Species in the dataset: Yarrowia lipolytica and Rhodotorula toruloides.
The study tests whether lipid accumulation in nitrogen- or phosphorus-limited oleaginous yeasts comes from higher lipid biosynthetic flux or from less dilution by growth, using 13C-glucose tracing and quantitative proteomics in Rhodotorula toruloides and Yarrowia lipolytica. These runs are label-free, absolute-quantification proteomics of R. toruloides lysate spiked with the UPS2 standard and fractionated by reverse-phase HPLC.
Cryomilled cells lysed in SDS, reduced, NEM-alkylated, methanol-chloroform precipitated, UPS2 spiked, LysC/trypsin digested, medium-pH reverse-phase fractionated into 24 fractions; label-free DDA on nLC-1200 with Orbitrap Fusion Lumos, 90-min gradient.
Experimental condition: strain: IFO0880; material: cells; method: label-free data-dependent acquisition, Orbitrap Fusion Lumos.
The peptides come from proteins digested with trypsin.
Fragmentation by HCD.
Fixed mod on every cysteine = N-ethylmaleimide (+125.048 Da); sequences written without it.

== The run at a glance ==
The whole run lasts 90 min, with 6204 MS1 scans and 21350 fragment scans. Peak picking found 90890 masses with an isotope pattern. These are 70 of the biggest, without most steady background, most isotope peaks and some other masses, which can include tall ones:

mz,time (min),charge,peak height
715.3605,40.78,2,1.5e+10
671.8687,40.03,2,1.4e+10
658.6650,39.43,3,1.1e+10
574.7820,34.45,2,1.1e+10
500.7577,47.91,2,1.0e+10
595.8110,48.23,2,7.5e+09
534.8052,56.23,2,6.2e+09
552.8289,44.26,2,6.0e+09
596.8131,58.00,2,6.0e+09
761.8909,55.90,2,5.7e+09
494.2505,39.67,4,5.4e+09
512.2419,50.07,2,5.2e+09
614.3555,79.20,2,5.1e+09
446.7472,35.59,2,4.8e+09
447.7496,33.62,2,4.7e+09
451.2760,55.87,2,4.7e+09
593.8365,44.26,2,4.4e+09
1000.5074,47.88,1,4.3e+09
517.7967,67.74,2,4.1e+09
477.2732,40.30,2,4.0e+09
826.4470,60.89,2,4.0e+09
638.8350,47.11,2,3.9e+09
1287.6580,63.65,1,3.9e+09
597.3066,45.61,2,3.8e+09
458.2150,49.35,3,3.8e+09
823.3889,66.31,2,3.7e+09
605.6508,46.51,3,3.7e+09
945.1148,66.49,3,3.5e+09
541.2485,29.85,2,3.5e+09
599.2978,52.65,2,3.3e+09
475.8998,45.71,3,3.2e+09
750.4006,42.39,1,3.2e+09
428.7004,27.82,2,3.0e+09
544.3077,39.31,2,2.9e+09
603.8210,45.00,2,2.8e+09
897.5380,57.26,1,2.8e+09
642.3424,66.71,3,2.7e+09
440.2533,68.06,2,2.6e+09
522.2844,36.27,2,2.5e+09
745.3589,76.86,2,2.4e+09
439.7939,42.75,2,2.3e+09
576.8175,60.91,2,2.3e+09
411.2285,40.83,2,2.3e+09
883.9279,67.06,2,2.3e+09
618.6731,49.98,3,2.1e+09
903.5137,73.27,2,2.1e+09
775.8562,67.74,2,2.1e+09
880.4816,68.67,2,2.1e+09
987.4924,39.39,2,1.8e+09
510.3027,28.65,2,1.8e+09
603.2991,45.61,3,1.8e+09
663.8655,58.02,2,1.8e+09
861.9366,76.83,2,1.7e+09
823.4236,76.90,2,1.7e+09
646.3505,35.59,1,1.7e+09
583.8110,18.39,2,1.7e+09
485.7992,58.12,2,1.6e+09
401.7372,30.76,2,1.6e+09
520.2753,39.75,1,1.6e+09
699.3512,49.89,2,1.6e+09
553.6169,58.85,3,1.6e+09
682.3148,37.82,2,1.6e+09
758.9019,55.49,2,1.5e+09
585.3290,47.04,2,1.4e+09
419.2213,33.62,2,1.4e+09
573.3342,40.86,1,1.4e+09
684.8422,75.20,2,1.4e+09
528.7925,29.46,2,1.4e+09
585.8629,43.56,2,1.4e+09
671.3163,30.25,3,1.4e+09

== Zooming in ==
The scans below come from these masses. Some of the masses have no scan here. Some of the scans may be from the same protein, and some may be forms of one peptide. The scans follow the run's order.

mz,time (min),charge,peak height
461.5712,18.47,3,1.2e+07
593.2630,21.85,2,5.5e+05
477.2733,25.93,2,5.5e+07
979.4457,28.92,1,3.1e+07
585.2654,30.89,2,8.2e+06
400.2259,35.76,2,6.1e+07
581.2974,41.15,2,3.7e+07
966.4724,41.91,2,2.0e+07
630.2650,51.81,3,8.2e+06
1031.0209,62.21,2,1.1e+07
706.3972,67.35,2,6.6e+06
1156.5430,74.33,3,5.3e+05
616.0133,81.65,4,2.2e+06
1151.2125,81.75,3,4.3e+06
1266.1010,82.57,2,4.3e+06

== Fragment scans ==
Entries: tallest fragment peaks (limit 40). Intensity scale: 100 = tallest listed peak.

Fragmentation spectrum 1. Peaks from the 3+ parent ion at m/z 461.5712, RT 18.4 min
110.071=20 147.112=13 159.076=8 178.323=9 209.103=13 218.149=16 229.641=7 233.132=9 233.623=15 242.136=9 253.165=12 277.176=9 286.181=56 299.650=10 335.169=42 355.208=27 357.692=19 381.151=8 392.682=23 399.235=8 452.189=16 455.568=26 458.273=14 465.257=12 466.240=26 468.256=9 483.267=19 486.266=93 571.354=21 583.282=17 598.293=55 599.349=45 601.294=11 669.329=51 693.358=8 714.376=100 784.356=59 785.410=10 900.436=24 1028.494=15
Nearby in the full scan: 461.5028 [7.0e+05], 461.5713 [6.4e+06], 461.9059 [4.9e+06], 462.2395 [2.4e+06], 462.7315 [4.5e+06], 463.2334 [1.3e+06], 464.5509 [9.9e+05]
Candidate: LRESLDADQHAK, probability 0.99
Peaks accounted for: b6 (714.376); b4 (486.266); y7 (784.356); y5 (598.293); y6 (669.329); b5 (599.349); y6 2+ (335.169); y3 (355.208); precursor-H2O 3+ (455.568); y4-NH3 (466.240); b8 (900.436); y7 2+ (392.682); a5 (571.354); immonium H (110.071); b6 2+ (357.692); y4 (483.267); b10 2+ (583.282); y2 (218.149); int(ADQH) (452.189); y4-NH3 2+ (233.623); b9 (1028.494); a4 (458.273); y1 (147.112); int(HA) (209.103); b2-NH3 (253.165); y4-H2O (465.257); y5 2+ (299.650); b7 (785.410); b4-H2O (468.256); y4 2+ (242.136); int(DQH) (381.151); b3 (399.235)

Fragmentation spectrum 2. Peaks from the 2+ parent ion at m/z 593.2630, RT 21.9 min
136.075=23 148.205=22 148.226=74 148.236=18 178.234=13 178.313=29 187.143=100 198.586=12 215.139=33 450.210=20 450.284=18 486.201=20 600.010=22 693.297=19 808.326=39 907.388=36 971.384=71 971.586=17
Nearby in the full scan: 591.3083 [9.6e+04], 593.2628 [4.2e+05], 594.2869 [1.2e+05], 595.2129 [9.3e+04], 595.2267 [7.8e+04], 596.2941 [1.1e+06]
Candidate: TLYDDQQM[Oxidation]R, probability 0.99
Peaks accounted for: a2 (187.143); y7 (971.384); y6 (808.326); y7-CH4SO (907.388); b2 (215.139); immonium Y (136.075); y7 2+ (486.201); y3 (450.210); y5 (693.297)

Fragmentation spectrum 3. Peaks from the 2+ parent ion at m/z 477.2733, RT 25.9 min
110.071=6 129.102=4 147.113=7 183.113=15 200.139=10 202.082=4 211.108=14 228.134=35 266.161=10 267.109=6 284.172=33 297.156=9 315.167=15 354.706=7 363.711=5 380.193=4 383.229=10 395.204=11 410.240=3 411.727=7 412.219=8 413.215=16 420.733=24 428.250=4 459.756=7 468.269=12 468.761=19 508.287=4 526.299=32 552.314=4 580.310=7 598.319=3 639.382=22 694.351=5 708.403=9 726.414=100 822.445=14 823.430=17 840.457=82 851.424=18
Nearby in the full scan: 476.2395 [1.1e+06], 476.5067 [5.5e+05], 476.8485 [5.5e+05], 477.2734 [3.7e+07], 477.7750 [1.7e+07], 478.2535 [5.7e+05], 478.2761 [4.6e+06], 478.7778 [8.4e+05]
Candidate: INSLIEHK, probability 0.99
Peaks accounted for: y6 (726.414); y7 (840.457); b2 (228.134); y2 (284.172); y4 (526.299); y7 2+ (420.733); y5 (639.382); precursor-NH3 2+ (468.761); y7-NH3 (823.430); y3 (413.215); b3 (315.167); b2-NH3 (211.108); y7-H2O (822.445); precursor-H2O 2+ (468.269); y3-H2O (395.204); y2-H2O (266.161); a2 (200.139); b3-H2O (297.156); y6-H2O (708.403); y7-NH3 2+ (412.219); y1 (147.113); y6-H2O 2+ (354.706); y7-H2O 2+ (411.727); immonium H (110.071); int(EH) (267.109); y6 2+ (363.711); b4 (428.250); int(IEH) (380.193); int(NS) (202.082); y1-H2O (129.102); y4-H2O (508.287); b4-H2O (410.240)

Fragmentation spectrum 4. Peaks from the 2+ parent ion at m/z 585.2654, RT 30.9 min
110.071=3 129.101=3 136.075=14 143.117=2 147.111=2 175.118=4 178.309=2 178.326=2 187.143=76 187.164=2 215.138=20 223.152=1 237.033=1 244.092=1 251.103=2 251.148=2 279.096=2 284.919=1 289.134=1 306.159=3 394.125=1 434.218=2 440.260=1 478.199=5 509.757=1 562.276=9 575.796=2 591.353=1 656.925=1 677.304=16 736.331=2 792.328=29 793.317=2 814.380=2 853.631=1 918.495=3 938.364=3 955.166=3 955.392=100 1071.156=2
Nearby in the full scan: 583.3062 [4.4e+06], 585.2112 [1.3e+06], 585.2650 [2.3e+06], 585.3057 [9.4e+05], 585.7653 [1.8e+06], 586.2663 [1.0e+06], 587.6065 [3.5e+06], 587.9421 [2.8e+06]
Relative to scan 2, the neutral mass is about 16.00 Da lighter. The peaks in common include that scan's b2. Shifted by that mass, divided by the ion's charge: that scan's y3 to 434.218, y5 to 677.304, y6 to 792.328, y7 to 955.392, y7 2+ to 478.199.
Candidate: TLYDDQQMR, probability 0.99
Peaks accounted for: y7 (955.392); a2 (187.143); y6 (792.328); b2 (215.138); y5 (677.304); immonium Y (136.075); y4 (562.276); y7 2+ (478.199); y1 (175.118); y2 (306.159); y7-NH3 (938.364); y3 (434.218); int(YD) (279.096); int(YD-CO) (251.103); int(DQ) (244.092); int(YDD) (394.125); y2-NH3 (289.134)

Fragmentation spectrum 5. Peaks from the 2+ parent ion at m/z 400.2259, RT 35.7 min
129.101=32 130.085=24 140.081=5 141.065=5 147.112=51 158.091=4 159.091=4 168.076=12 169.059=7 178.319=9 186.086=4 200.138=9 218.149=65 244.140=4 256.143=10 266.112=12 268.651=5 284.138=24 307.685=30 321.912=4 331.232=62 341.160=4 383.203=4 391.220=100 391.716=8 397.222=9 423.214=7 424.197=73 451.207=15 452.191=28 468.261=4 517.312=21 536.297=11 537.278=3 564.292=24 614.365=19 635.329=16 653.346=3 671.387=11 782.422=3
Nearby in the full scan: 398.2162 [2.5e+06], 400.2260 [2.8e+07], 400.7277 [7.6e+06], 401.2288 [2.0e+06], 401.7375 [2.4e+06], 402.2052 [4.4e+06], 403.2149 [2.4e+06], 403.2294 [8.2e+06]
Candidate: QGPWLAK, probability 0.99
Peaks accounted for: precursor-H2O 2+ (391.220); y2 (218.149); y3 (331.232); y1 (147.112); y1-H2O (129.101); y5 2+ (307.685); b4-NH3 (452.191); y1-NH3 (130.085); int(PW) (284.138); b5-H2O (564.292); y4 (517.312); y5 (614.365); b6-H2O (635.329); b4-H2O (451.207); b2-H2O (168.076); b3-NH3 (266.112); y6 (671.387); int(PW-CO) (256.143); y2-H2O (200.138); int(PWL) (397.222); precursor-NH3 2+ (391.716); b2-NH3 (169.059); int(PWLA) (468.261); int(GPW) (341.160); a2 (158.091); immonium W (159.091); b2 (186.086); b6 (653.346)

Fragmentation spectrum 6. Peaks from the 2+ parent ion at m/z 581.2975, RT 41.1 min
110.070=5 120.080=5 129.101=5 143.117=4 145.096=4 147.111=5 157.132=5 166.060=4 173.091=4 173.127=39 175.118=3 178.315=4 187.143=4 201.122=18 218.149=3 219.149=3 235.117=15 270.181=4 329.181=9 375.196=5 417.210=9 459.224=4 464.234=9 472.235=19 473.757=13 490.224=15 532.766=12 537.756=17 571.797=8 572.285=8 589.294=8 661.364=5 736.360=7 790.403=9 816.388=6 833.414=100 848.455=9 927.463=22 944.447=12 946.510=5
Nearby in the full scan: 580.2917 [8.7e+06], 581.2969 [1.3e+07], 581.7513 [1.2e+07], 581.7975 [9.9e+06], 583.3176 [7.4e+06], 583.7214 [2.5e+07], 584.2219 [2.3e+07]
Candidate: SLQPFVDNNK, probability 0.99
Peaks accounted for: y7 (833.414); a2 (173.127); y8-H2O 2+ (472.235); b2 (201.122); y4 (490.224); y8-NH3 (944.447); b3 (329.181); y7 2+ (417.210); y5 (589.294); precursor-H2O 2+ (572.285); y6 (736.360); y7-NH3 (816.388); y3 (375.196); immonium F (120.080); y1-H2O (129.101); y1 (147.111); int(PFVD) (459.224)

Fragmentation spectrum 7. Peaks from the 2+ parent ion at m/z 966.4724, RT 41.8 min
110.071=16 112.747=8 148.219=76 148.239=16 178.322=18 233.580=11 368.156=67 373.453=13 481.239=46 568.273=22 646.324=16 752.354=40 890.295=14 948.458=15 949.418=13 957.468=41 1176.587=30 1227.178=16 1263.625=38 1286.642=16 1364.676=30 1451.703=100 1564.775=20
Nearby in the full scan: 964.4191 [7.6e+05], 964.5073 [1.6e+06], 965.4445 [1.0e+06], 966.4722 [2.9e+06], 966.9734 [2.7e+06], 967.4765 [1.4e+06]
Candidate: [Acetyl]-STHLSTSSSSGLVATANNR, probability 0.90
Peaks accounted for: y15 (1451.703); b3 (368.156); b4 (481.239); precursor-H2O 2+ (957.468); y13 (1263.625); y14 (1364.676); y12 (1176.587); b5 (568.273); y16 (1564.775); immonium H (110.071); y6 (646.324)

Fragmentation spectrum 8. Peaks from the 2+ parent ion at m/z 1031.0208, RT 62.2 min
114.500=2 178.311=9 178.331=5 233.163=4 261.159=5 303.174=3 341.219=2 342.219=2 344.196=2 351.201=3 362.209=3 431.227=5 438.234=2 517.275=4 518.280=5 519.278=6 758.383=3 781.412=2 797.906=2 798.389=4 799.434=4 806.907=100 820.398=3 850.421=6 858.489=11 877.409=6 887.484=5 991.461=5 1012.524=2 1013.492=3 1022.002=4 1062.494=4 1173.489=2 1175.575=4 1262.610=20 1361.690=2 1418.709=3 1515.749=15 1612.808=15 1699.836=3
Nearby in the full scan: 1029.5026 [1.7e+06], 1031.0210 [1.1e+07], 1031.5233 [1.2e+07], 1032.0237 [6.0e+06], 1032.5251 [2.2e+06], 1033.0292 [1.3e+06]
Candidate: IFTSPPGVSLANGPQYEQR, probability 0.99
Peaks accounted for: y15 2+ (806.907); y11 (1262.610); y15 (1612.808); y14 (1515.749); y7 (877.409); y16 2+ (850.421); b4-H2O (431.227); b2 (261.159); y8 (991.461); b8 (799.434); y10 (1175.575); y9 (1062.494); y15-NH3 2+ (798.389); precursor-H2O 2+ (1022.002); a2 (233.163); y14 2+ (758.383); b3 (362.209); y2 (303.174); int(PPGV) (351.201); y6 (820.398); y16 (1699.836); y13 (1418.709); b8-H2O (781.412); y12 (1361.690); b3-H2O (344.196); y15-H2O 2+ (797.906); int(PPGVS) (438.234)

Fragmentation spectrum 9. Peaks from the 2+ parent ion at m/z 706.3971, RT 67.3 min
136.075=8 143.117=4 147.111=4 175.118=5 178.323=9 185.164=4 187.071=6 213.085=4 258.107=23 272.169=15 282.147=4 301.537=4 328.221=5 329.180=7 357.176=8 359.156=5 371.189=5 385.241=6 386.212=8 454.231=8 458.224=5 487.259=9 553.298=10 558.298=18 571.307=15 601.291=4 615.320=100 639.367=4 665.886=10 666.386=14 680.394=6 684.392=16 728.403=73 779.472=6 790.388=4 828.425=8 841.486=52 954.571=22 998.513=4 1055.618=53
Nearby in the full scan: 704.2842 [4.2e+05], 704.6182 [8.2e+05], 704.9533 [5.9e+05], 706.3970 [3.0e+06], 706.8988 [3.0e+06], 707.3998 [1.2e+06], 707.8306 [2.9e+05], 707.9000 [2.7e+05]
Candidate: GEAVTLILGATNPR, probability 0.99
Peaks accounted for: y6 (615.320); y7 (728.403); y10 (1055.618); y8 (841.486); b3 (258.107); y9 (954.571); y5 (558.298); b7 (684.392); b6 (571.307); y2 (272.169); b7-H2O (666.386); b6-H2O (553.298); y4 (487.259); b4 (357.176); y3 (386.212); a4 (329.180); int(AVTL) (385.241); b2 (187.071); b8-H2O (779.472); y1 (175.118); b5 (458.224); int(TLI) (328.221)

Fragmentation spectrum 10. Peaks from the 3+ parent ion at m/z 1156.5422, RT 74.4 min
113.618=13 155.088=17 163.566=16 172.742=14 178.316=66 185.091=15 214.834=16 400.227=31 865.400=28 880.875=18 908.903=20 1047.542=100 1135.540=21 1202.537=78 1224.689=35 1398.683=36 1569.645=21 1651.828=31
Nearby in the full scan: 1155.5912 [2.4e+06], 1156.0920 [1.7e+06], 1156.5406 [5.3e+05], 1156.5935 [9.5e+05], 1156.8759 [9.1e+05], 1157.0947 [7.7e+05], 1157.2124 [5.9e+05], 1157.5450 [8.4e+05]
Candidate: IEQWTETRYPSFISPSM[Oxidation]PVPTSSEDWAPGR, probability 0.60
Peaks accounted for: y11 (1202.537); y13 (1398.683); b13 (1651.828); y4 (400.227); y16 2+ (865.400); y17 2+ (908.903)

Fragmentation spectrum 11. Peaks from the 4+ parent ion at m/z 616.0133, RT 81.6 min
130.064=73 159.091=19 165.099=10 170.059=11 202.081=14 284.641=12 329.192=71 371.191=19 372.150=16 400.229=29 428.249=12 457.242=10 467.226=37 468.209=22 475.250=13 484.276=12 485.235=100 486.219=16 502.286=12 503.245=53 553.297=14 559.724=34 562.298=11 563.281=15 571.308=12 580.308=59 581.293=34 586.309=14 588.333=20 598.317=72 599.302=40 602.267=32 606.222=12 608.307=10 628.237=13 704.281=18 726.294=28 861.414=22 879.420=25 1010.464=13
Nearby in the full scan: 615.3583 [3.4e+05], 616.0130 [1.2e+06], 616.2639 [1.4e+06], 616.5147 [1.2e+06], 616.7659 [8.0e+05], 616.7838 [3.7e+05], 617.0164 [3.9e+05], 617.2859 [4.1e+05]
Candidate: YPSFISPSMPVPTSSEDWAPGR plus an iron(III) ion in place of three protons (+52.911 Da), site not determined, probability 0.40
Peaks accounted for: y3 (329.192); a5 (580.308); y4 (400.229); y13 2+ (726.294); b8 (879.420); b8-H2O (861.414); immonium W (159.091); y5 (586.309); y11 2+ (628.237); b9 (1010.464); y3 2+ (165.099); b5 (608.307)

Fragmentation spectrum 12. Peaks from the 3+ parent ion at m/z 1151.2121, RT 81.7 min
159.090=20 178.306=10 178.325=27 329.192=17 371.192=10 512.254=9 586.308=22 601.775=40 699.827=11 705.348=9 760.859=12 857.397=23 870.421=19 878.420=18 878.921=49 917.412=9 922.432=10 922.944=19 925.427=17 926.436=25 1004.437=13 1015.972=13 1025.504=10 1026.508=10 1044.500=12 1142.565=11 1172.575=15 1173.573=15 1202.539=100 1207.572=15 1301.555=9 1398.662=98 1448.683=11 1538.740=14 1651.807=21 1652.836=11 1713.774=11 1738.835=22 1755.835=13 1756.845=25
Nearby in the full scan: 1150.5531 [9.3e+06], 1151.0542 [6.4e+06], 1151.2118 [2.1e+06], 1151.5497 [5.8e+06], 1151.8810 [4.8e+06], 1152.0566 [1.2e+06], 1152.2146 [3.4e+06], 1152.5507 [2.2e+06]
Candidate: IEQWTETRYPSFISPSMPVPTSSEDWAPGR, probability 0.90
Peaks accounted for: y11 (1202.539); y13 (1398.662); y11 2+ (601.775); y16 2+ (857.397); b14 (1738.835); y5 (586.308); b13 (1651.807); immonium W (159.090); y3 (329.192); b9 (1207.572); b12 (1538.740); y9 (1004.437); b8 (1044.500); b12-H2O 2+ (760.859); y13 2+ (699.827); y16 (1713.774); b8-H2O (1026.508); b3 (371.192); y8 (917.412); int(PSMPV) (512.254)

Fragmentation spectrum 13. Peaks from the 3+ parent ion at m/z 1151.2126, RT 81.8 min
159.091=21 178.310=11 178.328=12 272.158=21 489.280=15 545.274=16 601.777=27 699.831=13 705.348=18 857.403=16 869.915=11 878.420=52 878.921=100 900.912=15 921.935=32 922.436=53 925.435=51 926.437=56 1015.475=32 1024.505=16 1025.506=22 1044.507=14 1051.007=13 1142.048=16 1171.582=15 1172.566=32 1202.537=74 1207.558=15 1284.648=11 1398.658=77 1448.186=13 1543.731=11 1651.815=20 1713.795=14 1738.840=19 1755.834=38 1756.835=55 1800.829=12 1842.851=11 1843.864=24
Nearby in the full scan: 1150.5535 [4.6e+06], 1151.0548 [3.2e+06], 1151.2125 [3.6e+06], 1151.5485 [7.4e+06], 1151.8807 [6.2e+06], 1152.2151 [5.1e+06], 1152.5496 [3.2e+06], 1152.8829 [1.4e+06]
Same precursor as scan 12 and at about the same time. The peaks in common include scan 12's b13, b14, y11, y11 2+, y13, y13 2+, y16 and y16 2+.
Candidate: IEQWTETRYPSFISPSMPVPTSSEDWAPGR, probability 0.60
Peaks accounted for: y13 (1398.658); y11 (1202.537); y11 2+ (601.777); immonium W (159.091); b13 (1651.815); b14 (1738.840); y16 2+ (857.403); b9 (1207.558); y17 2+ (900.912); y16 (1713.795); b8 (1044.507); y26 2+ (1448.186); y13 2+ (699.831); y17 (1800.829); b14 2+ (869.915)

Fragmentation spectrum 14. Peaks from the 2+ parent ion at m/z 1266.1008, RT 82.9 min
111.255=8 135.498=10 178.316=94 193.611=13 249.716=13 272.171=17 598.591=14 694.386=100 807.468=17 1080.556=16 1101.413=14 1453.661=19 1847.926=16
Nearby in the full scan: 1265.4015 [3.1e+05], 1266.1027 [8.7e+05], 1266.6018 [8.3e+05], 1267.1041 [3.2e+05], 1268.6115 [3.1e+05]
Candidate: VYEQMLNSIEDETGDLPPDLPR, probability 0.60
Peaks accounted for: y6 (694.386); y13 (1453.661); y7 (807.468); y2 (272.171); y10 (1080.556)

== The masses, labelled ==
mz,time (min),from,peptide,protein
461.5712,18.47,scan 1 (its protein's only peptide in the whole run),LRESLDADQHAK,Uncharacterized protein (A0A511KMD4) (rests on one peptide)
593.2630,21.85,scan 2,TLYDDQQM[Oxidation]R,NAD-specific glutamate dehydrogenase (A0A061B3U6)
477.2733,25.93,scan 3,INSLIEHK,BY PROTMAP: gi|472583864|gb|EMS21480.1| Ras GTPase-activating protein [Rhodosporidium toruloides NP11] gi|647403649|emb|CDR49740.1| RHTO0S31e00562g1_1 [Rhodosporidium toruloides] (A0A0K3CRN1)
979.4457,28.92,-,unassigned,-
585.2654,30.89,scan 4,TLYDDQQMR,NAD-specific glutamate dehydrogenase (A0A061B3U6)
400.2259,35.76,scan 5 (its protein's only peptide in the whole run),QGPWLAK,glutathione transferase (A0A0K3C7I6) (rests on one peptide)
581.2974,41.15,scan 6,SLQPFVDNNK,BY PROTMAP: gi|472583864|gb|EMS21480.1| Ras GTPase-activating protein [Rhodosporidium toruloides NP11] gi|647403649|emb|CDR49740.1| RHTO0S31e00562g1_1 [Rhodosporidium toruloides] (A0A0K3CRN1)
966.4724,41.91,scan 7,[Acetyl]-STHLSTSSSSGLVATANNR,BY PROTMAP: gi|472583864|gb|EMS21480.1| Ras GTPase-activating protein [Rhodosporidium toruloides NP11] gi|647403649|emb|CDR49740.1| RHTO0S31e00562g1_1 [Rhodosporidium toruloides] (A0A0K3CRN1)
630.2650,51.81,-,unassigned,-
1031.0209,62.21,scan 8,IFTSPPGVSLANGPQYEQR,NAD-specific glutamate dehydrogenase (A0A061B3U6)
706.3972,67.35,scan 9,GEAVTLILGATNPR,Squalene synthase (A0A0K3CJE1)
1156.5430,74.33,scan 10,IEQWTETRYPSFISPSM[Oxidation]PVPTSSEDWAPGR (uncertain),"Squalene synthase (A0A0K3CJE1), if the peptide is right"
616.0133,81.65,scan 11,YPSFISPSMPVPTSSEDWAPGR with an iron(III) ion in place of three protons (+52.911 Da) (unlocalised) (only a guess),"Squalene synthase (A0A0K3CJE1), if the peptide is right"
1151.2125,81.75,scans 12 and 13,IEQWTETRYPSFISPSMPVPTSSEDWAPGR,Squalene synthase (A0A0K3CJE1)
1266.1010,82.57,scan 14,VYEQMLNSIEDETGDLPPDLPR (uncertain),"BY PROTMAP: gi|472583864|gb|EMS21480.1| Ras GTPase-activating protein [Rhodosporidium toruloides NP11] gi|647403649|emb|CDR49740.1| RHTO0S31e00562g1_1 [Rhodosporidium toruloides] (A0A0K3CRN1), if the peptide is right"

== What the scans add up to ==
- Scans 2, 4 and 8: 2 peptides of NAD-specific glutamate dehydrogenase (RHTO0S_09e04830g, A0A061B3U6). These scans cover residues 132-150 and 968-976 of its 1043 residues.
- Scans 3, 6 and 7: 3 peptides of BY PROTMAP: gi|472583864|gb|EMS21480.1| Ras GTPase-activating protein [Rhodosporidium toruloides NP11] gi|647403649|emb|CDR49740.1| RHTO0S31e00562g1_1 [Rhodosporidium toruloides] (FGENESH: predicted gene_16.47, A0A0K3CRN1). These scans cover residues 2-20, 220-227 and 392-401 of its 771 residues. Scan 14 may belong here too.
- Scans 9 and 12: 2 peptides of Squalene synthase (FGENESH: predicted gene_9.285, A0A0K3CJE1). These scans cover residues 339-352 and 386-415 of its 506 residues. Scans 10, 11 and 13 may belong here too.